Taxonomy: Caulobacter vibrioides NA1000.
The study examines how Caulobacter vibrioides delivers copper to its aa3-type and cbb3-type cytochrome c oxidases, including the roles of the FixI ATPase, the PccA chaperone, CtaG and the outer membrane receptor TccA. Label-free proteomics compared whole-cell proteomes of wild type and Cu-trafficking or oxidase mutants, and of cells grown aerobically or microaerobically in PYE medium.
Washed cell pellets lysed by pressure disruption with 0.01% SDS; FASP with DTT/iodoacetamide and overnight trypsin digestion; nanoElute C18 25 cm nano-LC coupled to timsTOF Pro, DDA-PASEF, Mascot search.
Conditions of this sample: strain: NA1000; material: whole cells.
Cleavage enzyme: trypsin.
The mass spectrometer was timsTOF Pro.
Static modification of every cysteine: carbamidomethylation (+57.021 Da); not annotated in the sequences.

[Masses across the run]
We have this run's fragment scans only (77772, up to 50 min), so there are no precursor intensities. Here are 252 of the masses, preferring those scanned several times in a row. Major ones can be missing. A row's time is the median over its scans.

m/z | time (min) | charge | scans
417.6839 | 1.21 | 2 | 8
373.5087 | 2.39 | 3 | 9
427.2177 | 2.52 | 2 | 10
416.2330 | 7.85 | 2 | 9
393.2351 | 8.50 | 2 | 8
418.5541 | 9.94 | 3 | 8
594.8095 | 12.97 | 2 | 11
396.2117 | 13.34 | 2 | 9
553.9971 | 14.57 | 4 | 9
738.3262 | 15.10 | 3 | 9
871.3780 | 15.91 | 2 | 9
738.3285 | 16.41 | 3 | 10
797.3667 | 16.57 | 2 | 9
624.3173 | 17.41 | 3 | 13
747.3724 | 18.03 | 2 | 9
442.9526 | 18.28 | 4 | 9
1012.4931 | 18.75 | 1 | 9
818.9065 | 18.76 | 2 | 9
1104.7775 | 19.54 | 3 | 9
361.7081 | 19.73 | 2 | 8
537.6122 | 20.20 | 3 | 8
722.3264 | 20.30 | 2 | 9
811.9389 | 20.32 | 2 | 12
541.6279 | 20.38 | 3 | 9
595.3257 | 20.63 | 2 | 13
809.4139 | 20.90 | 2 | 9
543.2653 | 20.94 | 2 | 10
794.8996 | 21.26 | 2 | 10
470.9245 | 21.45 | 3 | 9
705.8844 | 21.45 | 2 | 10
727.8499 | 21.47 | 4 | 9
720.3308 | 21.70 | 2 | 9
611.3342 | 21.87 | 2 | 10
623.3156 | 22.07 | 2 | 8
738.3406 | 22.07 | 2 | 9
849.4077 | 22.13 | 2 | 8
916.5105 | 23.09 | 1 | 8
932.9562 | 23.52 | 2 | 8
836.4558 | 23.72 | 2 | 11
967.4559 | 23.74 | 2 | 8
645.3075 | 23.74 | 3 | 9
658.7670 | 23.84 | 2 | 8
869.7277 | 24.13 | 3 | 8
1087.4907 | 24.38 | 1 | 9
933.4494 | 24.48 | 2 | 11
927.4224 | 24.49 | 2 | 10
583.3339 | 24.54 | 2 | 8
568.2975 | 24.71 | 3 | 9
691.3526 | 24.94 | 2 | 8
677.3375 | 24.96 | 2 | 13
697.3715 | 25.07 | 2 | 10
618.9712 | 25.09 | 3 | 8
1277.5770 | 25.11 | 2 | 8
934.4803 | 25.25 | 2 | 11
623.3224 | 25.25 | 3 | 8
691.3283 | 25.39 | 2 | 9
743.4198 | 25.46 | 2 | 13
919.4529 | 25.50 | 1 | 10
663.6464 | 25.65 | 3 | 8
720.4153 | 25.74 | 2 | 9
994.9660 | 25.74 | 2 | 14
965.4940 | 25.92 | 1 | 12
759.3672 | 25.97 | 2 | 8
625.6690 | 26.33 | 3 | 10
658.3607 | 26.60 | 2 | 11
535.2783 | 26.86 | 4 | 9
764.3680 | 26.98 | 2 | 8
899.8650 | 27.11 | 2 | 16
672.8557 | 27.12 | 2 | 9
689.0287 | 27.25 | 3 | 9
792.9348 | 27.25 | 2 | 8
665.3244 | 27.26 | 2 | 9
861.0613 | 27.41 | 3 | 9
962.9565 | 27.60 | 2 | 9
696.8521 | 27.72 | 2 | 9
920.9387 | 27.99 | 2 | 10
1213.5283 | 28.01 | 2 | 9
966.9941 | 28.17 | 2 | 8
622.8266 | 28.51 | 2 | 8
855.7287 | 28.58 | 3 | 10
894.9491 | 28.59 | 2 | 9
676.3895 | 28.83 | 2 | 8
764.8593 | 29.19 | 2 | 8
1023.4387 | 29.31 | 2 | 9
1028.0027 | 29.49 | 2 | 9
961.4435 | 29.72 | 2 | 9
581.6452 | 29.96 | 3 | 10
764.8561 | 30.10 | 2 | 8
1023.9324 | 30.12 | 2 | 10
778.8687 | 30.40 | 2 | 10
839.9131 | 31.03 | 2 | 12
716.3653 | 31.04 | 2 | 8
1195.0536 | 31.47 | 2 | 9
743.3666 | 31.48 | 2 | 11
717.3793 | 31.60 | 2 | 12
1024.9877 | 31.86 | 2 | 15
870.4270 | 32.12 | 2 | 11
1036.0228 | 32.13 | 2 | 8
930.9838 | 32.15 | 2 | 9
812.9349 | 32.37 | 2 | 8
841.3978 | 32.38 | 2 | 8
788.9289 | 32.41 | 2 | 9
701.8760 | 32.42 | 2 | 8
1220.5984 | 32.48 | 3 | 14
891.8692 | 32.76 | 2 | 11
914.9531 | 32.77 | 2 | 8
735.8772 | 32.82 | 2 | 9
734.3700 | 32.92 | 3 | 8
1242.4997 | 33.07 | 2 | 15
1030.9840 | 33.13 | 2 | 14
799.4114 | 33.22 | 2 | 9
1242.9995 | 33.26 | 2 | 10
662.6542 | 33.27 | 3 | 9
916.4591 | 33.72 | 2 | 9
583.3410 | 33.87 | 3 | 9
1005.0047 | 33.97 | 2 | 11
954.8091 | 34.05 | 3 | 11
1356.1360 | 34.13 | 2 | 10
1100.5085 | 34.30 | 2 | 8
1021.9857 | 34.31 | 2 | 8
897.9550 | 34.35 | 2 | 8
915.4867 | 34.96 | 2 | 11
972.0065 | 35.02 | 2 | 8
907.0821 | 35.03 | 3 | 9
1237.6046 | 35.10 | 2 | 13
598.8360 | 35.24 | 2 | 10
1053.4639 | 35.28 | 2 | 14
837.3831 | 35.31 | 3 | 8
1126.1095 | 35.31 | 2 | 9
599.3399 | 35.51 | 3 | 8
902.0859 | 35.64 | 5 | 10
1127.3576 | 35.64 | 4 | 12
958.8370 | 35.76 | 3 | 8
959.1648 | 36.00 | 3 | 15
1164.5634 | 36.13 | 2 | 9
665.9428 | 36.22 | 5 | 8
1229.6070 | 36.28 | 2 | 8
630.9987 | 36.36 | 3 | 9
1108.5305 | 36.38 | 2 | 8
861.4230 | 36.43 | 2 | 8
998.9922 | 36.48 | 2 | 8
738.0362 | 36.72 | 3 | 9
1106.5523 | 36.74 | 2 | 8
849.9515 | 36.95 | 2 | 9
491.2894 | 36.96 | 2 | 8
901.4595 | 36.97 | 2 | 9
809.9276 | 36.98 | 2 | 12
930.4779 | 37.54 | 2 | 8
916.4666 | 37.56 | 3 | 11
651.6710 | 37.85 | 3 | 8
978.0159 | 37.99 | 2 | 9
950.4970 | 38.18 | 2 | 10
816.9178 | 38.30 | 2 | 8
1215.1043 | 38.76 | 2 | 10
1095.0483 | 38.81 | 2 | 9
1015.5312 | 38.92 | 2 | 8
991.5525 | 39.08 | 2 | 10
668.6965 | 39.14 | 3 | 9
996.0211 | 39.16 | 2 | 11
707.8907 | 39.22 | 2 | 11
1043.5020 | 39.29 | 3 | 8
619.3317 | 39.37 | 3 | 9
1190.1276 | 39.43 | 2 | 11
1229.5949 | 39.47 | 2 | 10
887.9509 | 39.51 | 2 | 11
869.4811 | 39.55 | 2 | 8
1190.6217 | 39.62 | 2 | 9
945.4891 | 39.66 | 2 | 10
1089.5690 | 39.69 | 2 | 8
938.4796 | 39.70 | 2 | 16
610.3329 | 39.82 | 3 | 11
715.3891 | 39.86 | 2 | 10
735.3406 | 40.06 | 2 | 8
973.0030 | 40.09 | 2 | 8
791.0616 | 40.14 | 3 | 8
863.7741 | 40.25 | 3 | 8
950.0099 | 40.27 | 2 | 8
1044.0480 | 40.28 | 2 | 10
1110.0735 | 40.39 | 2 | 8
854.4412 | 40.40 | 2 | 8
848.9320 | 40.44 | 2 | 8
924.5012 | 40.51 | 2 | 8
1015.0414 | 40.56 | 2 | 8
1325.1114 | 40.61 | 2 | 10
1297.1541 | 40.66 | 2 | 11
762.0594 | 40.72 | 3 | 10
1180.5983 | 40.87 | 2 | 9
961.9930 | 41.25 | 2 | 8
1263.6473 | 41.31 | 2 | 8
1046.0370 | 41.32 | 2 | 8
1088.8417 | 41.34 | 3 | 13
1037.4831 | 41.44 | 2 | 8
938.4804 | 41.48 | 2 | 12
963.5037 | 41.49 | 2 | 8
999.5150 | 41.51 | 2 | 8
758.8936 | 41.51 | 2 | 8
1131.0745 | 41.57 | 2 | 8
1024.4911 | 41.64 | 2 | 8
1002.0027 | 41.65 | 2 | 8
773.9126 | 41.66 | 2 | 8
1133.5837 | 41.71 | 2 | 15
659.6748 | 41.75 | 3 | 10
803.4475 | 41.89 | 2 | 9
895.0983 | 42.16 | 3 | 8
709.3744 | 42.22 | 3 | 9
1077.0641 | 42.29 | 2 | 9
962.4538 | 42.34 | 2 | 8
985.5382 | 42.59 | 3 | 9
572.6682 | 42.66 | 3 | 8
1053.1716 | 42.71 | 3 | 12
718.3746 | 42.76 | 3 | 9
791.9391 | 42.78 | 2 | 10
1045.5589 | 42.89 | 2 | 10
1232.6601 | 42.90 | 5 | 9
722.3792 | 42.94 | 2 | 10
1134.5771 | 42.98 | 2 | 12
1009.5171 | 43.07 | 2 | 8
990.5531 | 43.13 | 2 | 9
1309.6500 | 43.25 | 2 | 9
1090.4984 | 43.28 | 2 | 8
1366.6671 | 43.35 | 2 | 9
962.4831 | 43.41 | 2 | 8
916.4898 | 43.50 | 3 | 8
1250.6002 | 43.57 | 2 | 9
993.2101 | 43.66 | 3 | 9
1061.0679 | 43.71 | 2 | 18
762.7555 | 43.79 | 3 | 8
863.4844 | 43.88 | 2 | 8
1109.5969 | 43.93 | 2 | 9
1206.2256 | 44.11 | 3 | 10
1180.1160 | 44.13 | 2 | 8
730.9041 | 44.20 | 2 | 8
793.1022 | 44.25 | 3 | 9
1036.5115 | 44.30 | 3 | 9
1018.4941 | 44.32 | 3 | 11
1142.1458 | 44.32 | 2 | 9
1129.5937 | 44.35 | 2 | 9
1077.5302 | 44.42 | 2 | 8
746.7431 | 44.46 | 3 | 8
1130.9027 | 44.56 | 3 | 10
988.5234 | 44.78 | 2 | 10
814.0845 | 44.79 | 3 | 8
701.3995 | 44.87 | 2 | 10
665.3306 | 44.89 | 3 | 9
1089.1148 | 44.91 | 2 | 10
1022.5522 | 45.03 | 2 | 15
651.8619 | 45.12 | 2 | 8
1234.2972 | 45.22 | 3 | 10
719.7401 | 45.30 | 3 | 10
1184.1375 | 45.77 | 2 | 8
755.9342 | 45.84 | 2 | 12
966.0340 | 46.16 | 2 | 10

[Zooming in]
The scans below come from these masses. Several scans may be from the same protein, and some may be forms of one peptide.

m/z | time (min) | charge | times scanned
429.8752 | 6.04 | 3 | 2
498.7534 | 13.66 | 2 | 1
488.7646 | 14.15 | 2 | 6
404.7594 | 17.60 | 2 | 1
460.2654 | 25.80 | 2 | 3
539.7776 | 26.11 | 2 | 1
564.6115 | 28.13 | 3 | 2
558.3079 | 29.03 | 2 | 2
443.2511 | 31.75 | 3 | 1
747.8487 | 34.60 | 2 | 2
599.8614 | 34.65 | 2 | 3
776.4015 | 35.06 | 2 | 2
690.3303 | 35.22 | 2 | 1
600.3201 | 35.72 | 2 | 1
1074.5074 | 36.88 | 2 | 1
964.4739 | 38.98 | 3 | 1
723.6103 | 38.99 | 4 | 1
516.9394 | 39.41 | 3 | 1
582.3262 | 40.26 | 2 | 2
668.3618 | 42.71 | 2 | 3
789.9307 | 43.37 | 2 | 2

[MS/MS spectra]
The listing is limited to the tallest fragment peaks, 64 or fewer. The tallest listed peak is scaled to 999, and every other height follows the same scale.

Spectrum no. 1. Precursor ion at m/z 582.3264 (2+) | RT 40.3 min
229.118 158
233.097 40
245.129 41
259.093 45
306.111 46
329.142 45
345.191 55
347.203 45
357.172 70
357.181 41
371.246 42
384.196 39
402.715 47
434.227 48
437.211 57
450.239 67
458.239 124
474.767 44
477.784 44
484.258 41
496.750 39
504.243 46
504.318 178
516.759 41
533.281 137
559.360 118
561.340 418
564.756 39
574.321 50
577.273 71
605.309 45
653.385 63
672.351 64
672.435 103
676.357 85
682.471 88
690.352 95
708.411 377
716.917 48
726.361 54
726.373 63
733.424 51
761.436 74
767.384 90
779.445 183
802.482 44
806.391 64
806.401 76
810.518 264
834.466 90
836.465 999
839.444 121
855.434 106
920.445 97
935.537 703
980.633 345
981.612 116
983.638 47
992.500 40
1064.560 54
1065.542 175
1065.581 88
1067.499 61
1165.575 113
Peptide call: VEVGAFGPFIK
How sure: very high, 99%
Source protein: Aerobic-type carbon monoxide dehydrogenase, large subunit CoxL (CCNA_00021, A0A0H3C4A2)
Identified fragments: 229.118 -> b2; 245.129 -> int. PF; 504.318 -> y4; 561.340 -> y5; 708.411 -> y6; 779.445 -> y7; 836.465 -> y8; 935.537 -> y9

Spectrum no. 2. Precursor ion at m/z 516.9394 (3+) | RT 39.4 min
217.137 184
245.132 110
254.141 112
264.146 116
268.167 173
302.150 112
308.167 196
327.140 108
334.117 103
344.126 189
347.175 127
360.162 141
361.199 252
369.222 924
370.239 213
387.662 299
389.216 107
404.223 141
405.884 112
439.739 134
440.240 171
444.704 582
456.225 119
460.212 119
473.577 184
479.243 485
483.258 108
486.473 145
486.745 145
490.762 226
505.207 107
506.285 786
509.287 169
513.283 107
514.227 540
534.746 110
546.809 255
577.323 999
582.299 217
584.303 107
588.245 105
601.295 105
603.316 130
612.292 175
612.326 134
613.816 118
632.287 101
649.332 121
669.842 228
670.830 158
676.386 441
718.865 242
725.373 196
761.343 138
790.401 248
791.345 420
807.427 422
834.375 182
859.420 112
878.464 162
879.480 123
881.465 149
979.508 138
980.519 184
Peptide call: LPDMLTAMVAHPPR
How sure: very high, 99%
Source protein: Aerobic-type carbon monoxide dehydrogenase, large subunit CoxL (CCNA_00021, A0A0H3C4A2)
Identified fragments: 245.132 -> y4-NH3 2+; 344.126 -> int. PDM; 360.162 -> int. DML; 369.222 -> y3; 404.223 -> y7 2+; 439.739 -> y8 2+; 479.243 -> y13 3+; 506.285 -> y4; 546.809 -> y10 2+; 577.323 -> y5; 603.316 -> y11-H2O 2+; 612.326 -> y11 2+; 669.842 -> y12 2+; 676.386 -> y6; 790.401 -> y7-NH3; 807.427 -> y7; 878.464 -> y8; 979.508 -> y9

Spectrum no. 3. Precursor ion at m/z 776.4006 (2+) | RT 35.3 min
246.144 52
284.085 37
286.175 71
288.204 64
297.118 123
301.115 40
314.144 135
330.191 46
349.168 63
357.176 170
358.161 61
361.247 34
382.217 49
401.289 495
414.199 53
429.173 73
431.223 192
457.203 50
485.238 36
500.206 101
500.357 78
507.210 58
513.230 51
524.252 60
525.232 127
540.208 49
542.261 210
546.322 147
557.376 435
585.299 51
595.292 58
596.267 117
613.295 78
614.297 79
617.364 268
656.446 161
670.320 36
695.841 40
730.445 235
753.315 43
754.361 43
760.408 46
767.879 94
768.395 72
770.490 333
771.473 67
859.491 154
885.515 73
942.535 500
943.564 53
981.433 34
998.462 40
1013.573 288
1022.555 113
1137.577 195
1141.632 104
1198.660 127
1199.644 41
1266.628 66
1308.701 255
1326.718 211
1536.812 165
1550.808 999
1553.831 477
Peptide call: TALEDYELAGQTIK
How sure: very high, 99%
Source protein: Cytochrome p450 (CCNA_00061, A0A0H3C2M5)
Identified fragments: 286.175 -> b3; 361.247 -> y3; 546.322 -> y5; 617.364 -> y6; 730.445 -> y7; 767.879 -> precursor-NH3 2+; 859.491 -> y8; 1022.555 -> y9; 1137.577 -> y10; 1266.628 -> y11

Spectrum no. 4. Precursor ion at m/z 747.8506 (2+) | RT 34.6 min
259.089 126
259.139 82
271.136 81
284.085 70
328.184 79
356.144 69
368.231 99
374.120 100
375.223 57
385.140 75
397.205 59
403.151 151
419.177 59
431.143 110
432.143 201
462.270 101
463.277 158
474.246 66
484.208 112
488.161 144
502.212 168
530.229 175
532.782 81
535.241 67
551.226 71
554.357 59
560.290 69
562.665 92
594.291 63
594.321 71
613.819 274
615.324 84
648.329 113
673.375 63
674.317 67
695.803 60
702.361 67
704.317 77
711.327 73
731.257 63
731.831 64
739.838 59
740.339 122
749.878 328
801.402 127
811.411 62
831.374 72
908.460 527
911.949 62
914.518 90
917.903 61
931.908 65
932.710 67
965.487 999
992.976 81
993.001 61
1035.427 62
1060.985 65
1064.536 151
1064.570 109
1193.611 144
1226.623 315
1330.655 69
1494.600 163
Peptide call: GDEEVGPYWSVTR
How sure: very high, 99%
Source protein: Cytochrome p450 (CCNA_00061, A0A0H3C2M5)
Identified fragments: 259.139 -> y2-NH3; 284.085 -> b3-H2O; 374.120 -> int. DEE; 397.205 -> y6-H2O 2+; 431.143 -> b4; 462.270 -> y4; 474.246 -> y8-H2O 2+; 532.782 -> y9 2+; 811.411 -> y6; 908.460 -> y7; 965.487 -> y8; 1193.611 -> y10

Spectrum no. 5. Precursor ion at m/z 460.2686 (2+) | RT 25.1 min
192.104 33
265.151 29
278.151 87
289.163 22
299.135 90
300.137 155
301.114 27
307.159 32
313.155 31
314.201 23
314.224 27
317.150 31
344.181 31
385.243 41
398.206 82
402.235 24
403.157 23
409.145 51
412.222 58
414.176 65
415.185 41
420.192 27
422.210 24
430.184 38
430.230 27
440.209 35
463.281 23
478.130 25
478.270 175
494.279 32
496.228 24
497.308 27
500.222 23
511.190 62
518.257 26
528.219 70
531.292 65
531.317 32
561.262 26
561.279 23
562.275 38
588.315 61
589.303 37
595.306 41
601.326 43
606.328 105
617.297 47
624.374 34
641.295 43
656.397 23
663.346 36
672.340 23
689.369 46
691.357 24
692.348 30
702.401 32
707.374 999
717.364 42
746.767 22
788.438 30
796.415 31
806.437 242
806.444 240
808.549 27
Peptide call: IVTQSIMK
How sure: very high, 99%
Source protein: Aerobic-type carbon monoxide dehydrogenase, large subunit CoxL (CCNA_00021, A0A0H3C4A2)
Identified fragments: 278.151 -> y2; 430.230 -> int. TQSI; 478.270 -> y4; 588.315 -> y5-H2O; 589.303 -> y5-NH3; 606.328 -> y5; 624.374 -> b6-H2O; 689.369 -> y6-H2O; 707.374 -> y6; 788.438 -> y7-H2O; 806.444 -> y7

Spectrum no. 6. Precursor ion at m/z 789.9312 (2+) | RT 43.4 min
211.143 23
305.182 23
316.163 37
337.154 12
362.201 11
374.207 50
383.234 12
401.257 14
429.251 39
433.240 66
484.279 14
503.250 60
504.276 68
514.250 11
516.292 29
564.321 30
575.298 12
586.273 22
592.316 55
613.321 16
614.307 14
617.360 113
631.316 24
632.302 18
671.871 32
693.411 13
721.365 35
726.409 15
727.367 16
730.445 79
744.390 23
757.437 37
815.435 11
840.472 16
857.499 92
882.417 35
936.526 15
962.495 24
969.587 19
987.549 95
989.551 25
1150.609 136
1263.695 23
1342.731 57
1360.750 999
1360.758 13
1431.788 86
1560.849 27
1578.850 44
Peptide call: FAPLYEQLLAAGGTK
How sure: very high, 99%
Source protein: Oligoendopeptidase F (CCNA_03422, A0A0H3CEW3)
Identified fragments: 211.143 -> int. PL; 305.182 -> y3; 316.163 -> b3; 362.201 -> y4; 374.207 -> int. PLY; 401.257 -> a4; 429.251 -> b4; 433.240 -> y5; 484.279 -> int. EQLL; 503.250 -> int. PLYE; 504.276 -> y6; 564.321 -> a5; 592.316 -> b5; 617.360 -> y7; 671.871 -> y13-H2O 2+; 721.365 -> b6; 730.445 -> y8; 744.390 -> int. PLYEQL; 962.495 -> b8; 987.549 -> y10; 1150.609 -> y11; 1263.695 -> y12; 1342.731 -> y13-H2O; 1360.750 -> y13; 1431.788 -> y14; 1578.850 -> precursor

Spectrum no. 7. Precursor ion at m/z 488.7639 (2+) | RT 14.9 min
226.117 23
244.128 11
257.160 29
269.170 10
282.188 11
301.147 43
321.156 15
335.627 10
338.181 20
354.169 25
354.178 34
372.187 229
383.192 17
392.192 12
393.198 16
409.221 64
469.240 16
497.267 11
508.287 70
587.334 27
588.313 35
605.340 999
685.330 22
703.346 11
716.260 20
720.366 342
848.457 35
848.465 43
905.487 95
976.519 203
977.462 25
Peptide call: AGKDPVAYR
How sure: very high, 99%
Source protein: Aerobic-type carbon monoxide dehydrogenase, large subunit CoxL (CCNA_00021, A0A0H3C4A2)
Identified fragments: 226.117 -> b5-H2O 2+; 244.128 -> int. KD; 257.160 -> b3; 321.156 -> y2-NH3; 338.181 -> y2; 354.178 -> b4-H2O; 372.187 -> b4; 383.192 -> int. DPVA; 392.192 -> y3-NH3; 393.198 -> b8-NH3 2+; 409.221 -> y3; 469.240 -> b5; 508.287 -> y4; 588.313 -> y5-NH3; 605.340 -> y5; 703.346 -> y6-NH3; 720.366 -> y6; 848.465 -> y7; 905.487 -> y8; 976.519 -> precursor

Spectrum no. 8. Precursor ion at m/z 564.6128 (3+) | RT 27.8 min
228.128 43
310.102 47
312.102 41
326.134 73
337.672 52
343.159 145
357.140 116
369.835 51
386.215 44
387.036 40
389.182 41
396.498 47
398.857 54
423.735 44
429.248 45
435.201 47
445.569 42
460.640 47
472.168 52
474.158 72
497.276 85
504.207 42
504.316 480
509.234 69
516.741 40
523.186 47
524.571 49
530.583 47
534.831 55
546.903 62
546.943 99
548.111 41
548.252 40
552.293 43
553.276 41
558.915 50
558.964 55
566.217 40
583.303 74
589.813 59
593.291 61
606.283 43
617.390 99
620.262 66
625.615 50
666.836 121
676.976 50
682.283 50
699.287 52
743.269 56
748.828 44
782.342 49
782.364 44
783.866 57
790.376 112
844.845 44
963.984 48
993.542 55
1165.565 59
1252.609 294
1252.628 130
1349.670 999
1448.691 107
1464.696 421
Peptide call: none found

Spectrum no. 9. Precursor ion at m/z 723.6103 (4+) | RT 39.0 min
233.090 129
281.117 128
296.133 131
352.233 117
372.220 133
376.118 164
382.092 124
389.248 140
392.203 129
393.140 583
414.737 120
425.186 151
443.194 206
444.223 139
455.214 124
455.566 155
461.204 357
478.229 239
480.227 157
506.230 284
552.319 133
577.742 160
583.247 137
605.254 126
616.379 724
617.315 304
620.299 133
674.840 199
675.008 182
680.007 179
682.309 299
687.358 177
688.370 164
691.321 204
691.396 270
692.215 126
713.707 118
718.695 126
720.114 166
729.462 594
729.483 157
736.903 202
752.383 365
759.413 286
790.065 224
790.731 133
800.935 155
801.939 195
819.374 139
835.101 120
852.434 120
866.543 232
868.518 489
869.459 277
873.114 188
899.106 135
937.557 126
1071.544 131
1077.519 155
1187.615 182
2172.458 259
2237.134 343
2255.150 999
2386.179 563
Peptide call: YNDIMTVDTTHQVFSSDAHLGGITIR
How sure: high, 90%
Source protein: Cytochrome p450 (CCNA_00061, A0A0H3C2M5)
Identified fragments: 372.220 -> y3-NH3; 376.118 -> b3-NH3; 389.248 -> y3; 393.140 -> b3; 461.204 -> int. DIMT; 478.229 -> a4; 506.230 -> b4; 616.379 -> y6; 687.358 -> y13 2+; 718.695 -> y20 3+; 729.462 -> y7; 736.903 -> y14 2+; 752.383 -> y21 3+; 800.935 -> y15 2+; 819.374 -> b7-H2O; 869.459 -> y16 2+; 937.557 -> y9; 2237.134 -> y21-H2O; 2255.150 -> y21; 2386.179 -> y22

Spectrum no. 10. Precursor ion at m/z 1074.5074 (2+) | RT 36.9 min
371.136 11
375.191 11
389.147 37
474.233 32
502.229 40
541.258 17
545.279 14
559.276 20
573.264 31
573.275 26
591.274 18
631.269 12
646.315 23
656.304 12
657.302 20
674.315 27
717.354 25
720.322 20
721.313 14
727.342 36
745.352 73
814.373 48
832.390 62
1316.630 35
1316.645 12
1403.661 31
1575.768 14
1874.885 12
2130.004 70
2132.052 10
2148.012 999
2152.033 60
Peptide call: WSDIATASPESGLIESEEAR
How sure: very high, 99%
Source protein: Cytochrome p450 (CCNA_00061, A0A0H3C2M5)
Identified fragments: 371.136 -> b3-H2O; 375.191 -> y3; 389.147 -> b3; 474.233 -> a4; 502.229 -> b4; 573.264 -> b5; 591.274 -> y5; 646.315 -> a6; 656.304 -> b6-H2O; 674.315 -> b6; 717.354 -> a7; 720.322 -> y6; 727.342 -> b7-H2O; 745.352 -> b7; 814.373 -> b8-H2O; 832.390 -> b8; 1316.630 -> y12; 1403.661 -> y13; 1575.768 -> y15; 1874.885 -> y18; 2148.012 -> precursor

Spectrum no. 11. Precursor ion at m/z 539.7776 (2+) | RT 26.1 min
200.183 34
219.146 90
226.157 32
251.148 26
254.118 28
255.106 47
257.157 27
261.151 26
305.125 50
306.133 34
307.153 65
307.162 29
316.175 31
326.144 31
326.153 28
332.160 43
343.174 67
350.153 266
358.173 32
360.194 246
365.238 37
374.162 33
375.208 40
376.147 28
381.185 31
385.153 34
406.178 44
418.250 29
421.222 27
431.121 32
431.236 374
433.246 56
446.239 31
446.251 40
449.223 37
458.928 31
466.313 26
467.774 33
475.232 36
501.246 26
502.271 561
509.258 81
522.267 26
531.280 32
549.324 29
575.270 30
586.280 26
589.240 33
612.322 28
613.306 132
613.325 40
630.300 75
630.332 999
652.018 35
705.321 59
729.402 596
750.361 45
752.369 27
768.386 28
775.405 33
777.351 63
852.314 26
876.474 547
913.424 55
Peptide call: AMFVQAAANR
How sure: very high, 99%
Source protein: Aerobic-type carbon monoxide dehydrogenase, large subunit CoxL (CCNA_00021, A0A0H3C4A2)
Identified fragments: 307.153 -> y6-NH3 2+; 343.174 -> y3-NH3; 350.153 -> b3; 360.194 -> y3; 431.236 -> y4; 446.239 -> int. FVQA; 449.223 -> b4; 502.271 -> y5; 613.306 -> y6-NH3; 630.300 -> b6-H2O; 630.332 -> y6; 729.402 -> y7; 876.474 -> y8

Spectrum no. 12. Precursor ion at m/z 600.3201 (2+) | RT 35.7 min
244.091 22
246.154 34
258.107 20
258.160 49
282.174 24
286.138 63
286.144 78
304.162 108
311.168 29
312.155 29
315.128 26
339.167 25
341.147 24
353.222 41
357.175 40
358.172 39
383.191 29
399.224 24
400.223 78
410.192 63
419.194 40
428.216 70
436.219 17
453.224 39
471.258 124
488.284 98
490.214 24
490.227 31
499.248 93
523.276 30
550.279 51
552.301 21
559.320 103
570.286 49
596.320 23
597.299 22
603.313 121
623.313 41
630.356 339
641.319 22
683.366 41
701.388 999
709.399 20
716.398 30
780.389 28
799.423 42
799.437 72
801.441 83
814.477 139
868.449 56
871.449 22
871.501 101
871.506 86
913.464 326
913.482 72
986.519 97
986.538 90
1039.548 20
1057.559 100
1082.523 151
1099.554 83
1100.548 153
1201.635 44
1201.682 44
Peptide call: AAADGLAAALEAR
How sure: very high, 99%
Source protein: Oligoendopeptidase F (CCNA_03422, A0A0H3CEW3)
Identified fragments: 244.091 -> int. ADG; 246.154 -> y2; 258.107 -> int. AAD; 286.138 -> int. DGL; 315.128 -> int. AADG; 357.175 -> int. ADGL; 358.172 -> y3-NH3; 399.224 -> y8-NH3 2+; 471.258 -> y4-NH3; 488.284 -> y4; 499.248 -> b6; 559.320 -> y5; 570.286 -> b7; 623.313 -> b8-H2O; 630.356 -> y6; 641.319 -> b8; 701.388 -> y7; 814.477 -> y8; 871.501 -> y9; 986.519 -> y10; 1039.548 -> y11-H2O; 1057.559 -> y11

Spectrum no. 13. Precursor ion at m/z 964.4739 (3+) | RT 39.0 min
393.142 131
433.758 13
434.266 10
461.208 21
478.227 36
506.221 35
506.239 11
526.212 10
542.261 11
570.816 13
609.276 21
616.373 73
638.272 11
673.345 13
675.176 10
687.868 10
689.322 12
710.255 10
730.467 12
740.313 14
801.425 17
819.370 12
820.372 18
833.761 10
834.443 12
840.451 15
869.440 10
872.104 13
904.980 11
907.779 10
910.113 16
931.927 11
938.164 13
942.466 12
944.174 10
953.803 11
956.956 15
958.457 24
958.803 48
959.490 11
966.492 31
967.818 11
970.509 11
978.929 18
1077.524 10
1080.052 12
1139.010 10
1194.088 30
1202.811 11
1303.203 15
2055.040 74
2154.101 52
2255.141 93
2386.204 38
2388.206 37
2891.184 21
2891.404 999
Same neutral mass as scan 9, at another charge and at about the same time. The peaks in common include scan 9's b3, b4, y6, y16 2+, y21 and y22.
Peptide call: YNDIMTVDTTHQVFSSDAHLGGITIR
How sure: high, 90%
Source protein: Cytochrome p450 (CCNA_00061, A0A0H3C2M5)
Identified fragments: 393.142 -> b3; 433.758 -> y8 2+; 461.208 -> int. DIMT; 478.227 -> a4; 506.221 -> b4; 616.373 -> y6; 819.370 -> b7-H2O; 833.761 -> y23 3+; 869.440 -> y16 2+; 872.104 -> y24 3+; 910.113 -> y25 3+; 958.457 -> precursor-H2O 3+; 958.803 -> precursor-NH3 3+; 970.509 -> y18 2+; 2055.040 -> y19; 2154.101 -> y20; 2255.141 -> y21; 2386.204 -> y22; 2891.404 -> precursor

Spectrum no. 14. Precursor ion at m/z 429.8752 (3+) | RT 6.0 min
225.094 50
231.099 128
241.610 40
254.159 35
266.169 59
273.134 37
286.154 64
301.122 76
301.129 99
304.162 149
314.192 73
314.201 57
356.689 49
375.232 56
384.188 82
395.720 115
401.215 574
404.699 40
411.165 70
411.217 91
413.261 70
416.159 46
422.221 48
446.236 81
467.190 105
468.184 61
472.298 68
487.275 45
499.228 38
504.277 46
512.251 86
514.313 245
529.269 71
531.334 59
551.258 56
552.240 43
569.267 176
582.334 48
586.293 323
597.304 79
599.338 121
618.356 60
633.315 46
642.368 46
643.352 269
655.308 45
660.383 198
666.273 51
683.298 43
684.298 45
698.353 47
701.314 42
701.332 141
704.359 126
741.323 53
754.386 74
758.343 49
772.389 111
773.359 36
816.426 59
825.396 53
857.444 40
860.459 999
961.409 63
Peptide call: not identified

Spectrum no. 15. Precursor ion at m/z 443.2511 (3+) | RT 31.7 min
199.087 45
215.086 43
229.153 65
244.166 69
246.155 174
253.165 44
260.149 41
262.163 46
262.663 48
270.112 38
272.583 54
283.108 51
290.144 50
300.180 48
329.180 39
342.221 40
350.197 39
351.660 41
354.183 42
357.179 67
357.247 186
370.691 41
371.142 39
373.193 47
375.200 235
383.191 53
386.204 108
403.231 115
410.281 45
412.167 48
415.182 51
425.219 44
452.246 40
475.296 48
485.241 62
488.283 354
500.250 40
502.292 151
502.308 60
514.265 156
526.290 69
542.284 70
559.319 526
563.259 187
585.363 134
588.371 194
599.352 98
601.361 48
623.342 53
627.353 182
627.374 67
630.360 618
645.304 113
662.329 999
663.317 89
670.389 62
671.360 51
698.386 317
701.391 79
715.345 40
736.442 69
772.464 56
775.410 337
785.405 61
Relative to scan 12, the neutral mass is about 128.11 Da heavier. Shared peaks include that scan's y2, y4, y5, y6 and y7. Moved by the same mass: scan 12's b6 to 627.353 (b7 here), b7 to 698.386 (b8 here).
Peptide call: KAAADGLAAALEAR
How sure: very high, 99%
Source protein: Oligoendopeptidase F (CCNA_03422, A0A0H3CEW3)
Identified fragments: 246.155 -> y2; 253.165 -> b3-H2O; 357.179 -> int. ADGL; 375.200 -> y3; 488.283 -> y4; 514.265 -> b6; 559.319 -> y5; 599.352 -> a7; 627.353 -> b7; 630.360 -> y6; 670.389 -> a8; 698.386 -> b8; 701.391 -> y7

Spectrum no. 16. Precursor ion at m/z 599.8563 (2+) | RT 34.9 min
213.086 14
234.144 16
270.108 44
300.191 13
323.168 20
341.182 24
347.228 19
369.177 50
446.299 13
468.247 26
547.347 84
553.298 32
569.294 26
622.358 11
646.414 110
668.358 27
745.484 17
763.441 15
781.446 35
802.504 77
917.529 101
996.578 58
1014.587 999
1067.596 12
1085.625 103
Peptide call: IAPDGVVTVISK
How sure: very high, 99%
Source protein: Aerobic-type carbon monoxide dehydrogenase, large subunit CoxL (CCNA_00021, A0A0H3C4A2)
Identified fragments: 213.086 -> int. PD; 234.144 -> y2; 270.108 -> int. PDG; 300.191 -> int. VVT; 347.228 -> y3; 369.177 -> int. PDGV; 446.299 -> y4; 468.247 -> int. PDGVV; 547.347 -> y5; 553.298 -> b6; 569.294 -> int. PDGVVT; 646.414 -> y6; 745.484 -> y7; 802.504 -> y8; 917.529 -> y9; 996.578 -> y10-H2O; 1014.587 -> y10; 1085.625 -> y11

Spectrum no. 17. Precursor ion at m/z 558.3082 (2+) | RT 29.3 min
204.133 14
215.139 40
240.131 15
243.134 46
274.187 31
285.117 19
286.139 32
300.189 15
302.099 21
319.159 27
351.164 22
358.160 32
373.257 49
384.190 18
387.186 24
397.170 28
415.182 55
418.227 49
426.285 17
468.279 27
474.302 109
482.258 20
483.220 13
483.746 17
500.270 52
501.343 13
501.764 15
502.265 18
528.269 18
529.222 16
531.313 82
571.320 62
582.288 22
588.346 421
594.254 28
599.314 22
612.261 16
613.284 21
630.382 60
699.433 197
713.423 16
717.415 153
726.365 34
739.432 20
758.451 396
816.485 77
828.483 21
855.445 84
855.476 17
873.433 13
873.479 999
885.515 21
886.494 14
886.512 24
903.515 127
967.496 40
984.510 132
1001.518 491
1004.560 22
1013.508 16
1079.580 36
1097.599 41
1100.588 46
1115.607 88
Peptide call: IEDGLNTVVR
How sure: very high, 99%
Source protein: Oligoendopeptidase F (CCNA_03422, A0A0H3CEW3)
Identified fragments: 215.139 -> a2; 243.134 -> b2; 274.187 -> y2; 286.139 -> int. DGL; 300.189 -> int. TVV; 302.099 -> int. EDG; 358.160 -> b3; 373.257 -> y3; 387.186 -> a4; 397.170 -> b4-H2O; 415.182 -> b4; 474.302 -> y4; 500.270 -> a5; 501.764 -> y9 2+; 502.265 -> y9 2+ isotope; 528.269 -> b5; 571.320 -> y5-NH3; 588.346 -> y5; 758.451 -> y7; 873.479 -> y8; 984.510 -> y9-H2O; 1115.607 -> precursor

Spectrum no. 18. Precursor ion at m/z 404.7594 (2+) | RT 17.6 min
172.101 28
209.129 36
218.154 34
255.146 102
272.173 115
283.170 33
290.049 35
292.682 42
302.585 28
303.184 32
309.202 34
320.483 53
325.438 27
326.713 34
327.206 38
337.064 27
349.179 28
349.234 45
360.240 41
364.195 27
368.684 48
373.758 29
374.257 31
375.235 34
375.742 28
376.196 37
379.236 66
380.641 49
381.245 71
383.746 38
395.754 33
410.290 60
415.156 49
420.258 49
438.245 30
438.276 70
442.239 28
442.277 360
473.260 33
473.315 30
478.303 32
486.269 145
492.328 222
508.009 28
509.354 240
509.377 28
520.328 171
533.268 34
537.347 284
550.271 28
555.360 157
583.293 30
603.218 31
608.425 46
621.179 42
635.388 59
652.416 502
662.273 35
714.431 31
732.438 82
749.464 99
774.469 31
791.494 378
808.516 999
Peptide call: RPIAVPR
How sure: very high, 99%
Source protein: Transporter, drug/metabolite exporter family (CCNA_03128, A0A0H3CAU2)
Identified fragments: 255.146 -> y2-NH3; 272.173 -> y2; 326.713 -> y6 2+; 349.234 -> b3-H2O; 395.754 -> precursor-H2O 2+; 410.290 -> a4; 438.276 -> b4; 442.277 -> y4; 478.303 -> int. PIAVP; 509.354 -> a5; 520.328 -> b5-NH3; 537.347 -> b5; 555.360 -> y5; 635.388 -> y6-NH3; 652.416 -> y6; 808.516 -> precursor

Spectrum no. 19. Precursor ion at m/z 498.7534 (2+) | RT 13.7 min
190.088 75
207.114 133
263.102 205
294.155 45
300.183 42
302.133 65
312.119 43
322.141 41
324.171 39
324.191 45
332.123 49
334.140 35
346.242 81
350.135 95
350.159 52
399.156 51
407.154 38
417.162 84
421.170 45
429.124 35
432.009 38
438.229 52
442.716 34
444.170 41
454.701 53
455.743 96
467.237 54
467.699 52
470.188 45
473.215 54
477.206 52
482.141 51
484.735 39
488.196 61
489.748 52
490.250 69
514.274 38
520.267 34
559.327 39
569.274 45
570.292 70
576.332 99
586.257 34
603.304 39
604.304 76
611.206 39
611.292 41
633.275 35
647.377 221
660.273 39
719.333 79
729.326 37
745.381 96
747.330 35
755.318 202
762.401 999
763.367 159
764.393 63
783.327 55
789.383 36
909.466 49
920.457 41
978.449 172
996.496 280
Peptide call: SFDATEAKK
How sure: very high, 99%
Source protein: Aerobic-type carbon monoxide dehydrogenase, large subunit CoxL (CCNA_00021, A0A0H3C4A2)
Identified fragments: 207.114 -> a2; 302.133 -> int. ATE; 322.141 -> a3; 324.191 -> y6 2+; 332.123 -> b3-H2O; 334.140 -> int. FDA; 346.242 -> y3; 350.135 -> b3; 417.162 -> int. DATE; 421.170 -> b4; 489.748 -> precursor-H2O 2+; 576.332 -> y5; 647.377 -> y6; 745.381 -> y7-NH3; 762.401 -> y7; 909.466 -> y8; 996.496 -> precursor

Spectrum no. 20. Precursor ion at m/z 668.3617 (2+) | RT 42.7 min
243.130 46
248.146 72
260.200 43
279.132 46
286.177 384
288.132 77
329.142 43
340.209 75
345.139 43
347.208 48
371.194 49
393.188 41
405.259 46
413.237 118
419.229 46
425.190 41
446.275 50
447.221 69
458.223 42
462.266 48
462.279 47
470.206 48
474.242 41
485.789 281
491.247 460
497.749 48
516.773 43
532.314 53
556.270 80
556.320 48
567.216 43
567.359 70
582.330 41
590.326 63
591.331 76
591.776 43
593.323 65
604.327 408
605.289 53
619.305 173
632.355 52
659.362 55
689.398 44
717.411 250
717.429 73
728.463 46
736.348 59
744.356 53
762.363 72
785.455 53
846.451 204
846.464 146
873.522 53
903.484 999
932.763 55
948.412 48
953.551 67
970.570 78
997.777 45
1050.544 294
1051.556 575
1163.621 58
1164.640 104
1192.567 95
Peptide call: TAIFGELLSDAAK
How sure: very high, 99%
Source protein: Aerobic-type carbon monoxide dehydrogenase, large subunit CoxL (CCNA_00021, A0A0H3C4A2)
Identified fragments: 286.177 -> b3; 345.139 -> int. SDAA; 413.237 -> int. GELL; 447.221 -> int. IFGE; 491.247 -> y5; 516.773 -> y10-H2O 2+; 582.330 -> y11 2+; 604.327 -> y6; 619.305 -> b6; 659.362 -> precursor-H2O 2+; 717.411 -> y7; 846.451 -> y8; 903.484 -> y9; 1050.544 -> y10; 1163.621 -> y11

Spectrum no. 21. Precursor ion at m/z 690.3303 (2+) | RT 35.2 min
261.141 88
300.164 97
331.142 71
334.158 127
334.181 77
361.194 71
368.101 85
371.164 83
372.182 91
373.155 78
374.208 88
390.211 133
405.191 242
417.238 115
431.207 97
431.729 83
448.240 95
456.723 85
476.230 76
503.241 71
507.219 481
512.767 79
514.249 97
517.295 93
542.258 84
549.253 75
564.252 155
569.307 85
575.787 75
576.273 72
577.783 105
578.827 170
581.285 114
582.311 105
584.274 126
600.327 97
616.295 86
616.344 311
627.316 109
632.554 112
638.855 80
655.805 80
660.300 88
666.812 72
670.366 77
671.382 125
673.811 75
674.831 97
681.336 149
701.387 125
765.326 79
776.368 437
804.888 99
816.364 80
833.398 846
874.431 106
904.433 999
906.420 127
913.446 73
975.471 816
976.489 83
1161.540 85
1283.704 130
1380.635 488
Peptide call: AFWAAGCAQLER
How sure: very high, 99%
Source protein: Oligoendopeptidase F (CCNA_03422, A0A0H3CEW3)
Identified fragments: 334.158 -> int. FW; 405.191 -> b3; 417.238 -> y3; 476.230 -> b4; 581.285 -> y10 2+; 616.344 -> y5; 681.336 -> precursor-H2O 2+; 776.368 -> y6; 816.364 -> y7-NH3; 833.398 -> y7; 904.433 -> y8; 975.471 -> y9; 1161.540 -> y10

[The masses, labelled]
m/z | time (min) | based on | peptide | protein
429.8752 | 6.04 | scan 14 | unassigned | -
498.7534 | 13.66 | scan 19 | SFDATEAKK | Aerobic-type carbon monoxide dehydrogenase, large subunit CoxL (A0A0H3C4A2)
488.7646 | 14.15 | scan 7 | AGKDPVAYR | Aerobic-type carbon monoxide dehydrogenase, large subunit CoxL (A0A0H3C4A2)
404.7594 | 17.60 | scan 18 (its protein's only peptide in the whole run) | RPIAVPR | Transporter, drug/metabolite exporter family (A0A0H3CAU2) (rests on one peptide)
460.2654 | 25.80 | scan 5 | IVTQSIMK | Aerobic-type carbon monoxide dehydrogenase, large subunit CoxL (A0A0H3C4A2)
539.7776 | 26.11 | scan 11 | AMFVQAAANR | Aerobic-type carbon monoxide dehydrogenase, large subunit CoxL (A0A0H3C4A2)
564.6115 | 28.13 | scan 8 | unassigned | -
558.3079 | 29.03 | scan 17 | IEDGLNTVVR | Oligoendopeptidase F (A0A0H3CEW3)
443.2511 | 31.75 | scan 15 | KAAADGLAAALEAR | Oligoendopeptidase F (A0A0H3CEW3)
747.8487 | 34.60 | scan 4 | GDEEVGPYWSVTR | Cytochrome p450 (A0A0H3C2M5)
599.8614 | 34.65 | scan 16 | IAPDGVVTVISK | Aerobic-type carbon monoxide dehydrogenase, large subunit CoxL (A0A0H3C4A2)
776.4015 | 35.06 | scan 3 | TALEDYELAGQTIK | Cytochrome p450 (A0A0H3C2M5)
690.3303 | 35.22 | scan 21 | AFWAAGCAQLER | Oligoendopeptidase F (A0A0H3CEW3)
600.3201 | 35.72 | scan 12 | AAADGLAAALEAR | Oligoendopeptidase F (A0A0H3CEW3)
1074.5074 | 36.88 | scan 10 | WSDIATASPESGLIESEEAR | Cytochrome p450 (A0A0H3C2M5)
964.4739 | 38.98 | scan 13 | YNDIMTVDTTHQVFSSDAHLGGITIR | Cytochrome p450 (A0A0H3C2M5)
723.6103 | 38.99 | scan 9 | YNDIMTVDTTHQVFSSDAHLGGITIR | Cytochrome p450 (A0A0H3C2M5)
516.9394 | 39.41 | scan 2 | LPDMLTAMVAHPPR | Aerobic-type carbon monoxide dehydrogenase, large subunit CoxL (A0A0H3C4A2)
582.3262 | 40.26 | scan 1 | VEVGAFGPFIK | Aerobic-type carbon monoxide dehydrogenase, large subunit CoxL (A0A0H3C4A2)
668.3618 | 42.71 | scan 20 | TAIFGELLSDAAK | Aerobic-type carbon monoxide dehydrogenase, large subunit CoxL (A0A0H3C4A2)
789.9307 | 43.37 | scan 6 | FAPLYEQLLAAGGTK | Oligoendopeptidase F (A0A0H3CEW3)

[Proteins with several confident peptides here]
- Scans 1, 2, 5, 7, 11, 16, 19 and 20: 8 peptides of Aerobic-type carbon monoxide dehydrogenase, large subunit CoxL (CCNA_00021, A0A0H3C4A2). These scans cover residues 47-69, 140-149, 171-183, 227-240, 247-255, 474-481 and 550-558 of its 730 residues.
- Scans 3, 4, 9, 10 and 13: 4 peptides of Cytochrome p450 (CCNA_00061, A0A0H3C2M5). These scans cover residues 55-93, 184-203 and 312-325 of its 422 residues.
- Scans 6, 12, 15, 17 and 21: 5 peptides of Oligoendopeptidase F (CCNA_03422, A0A0H3CEW3). These scans cover residues 213-226, 448-457, 545-559 and 576-587 of its 596 residues.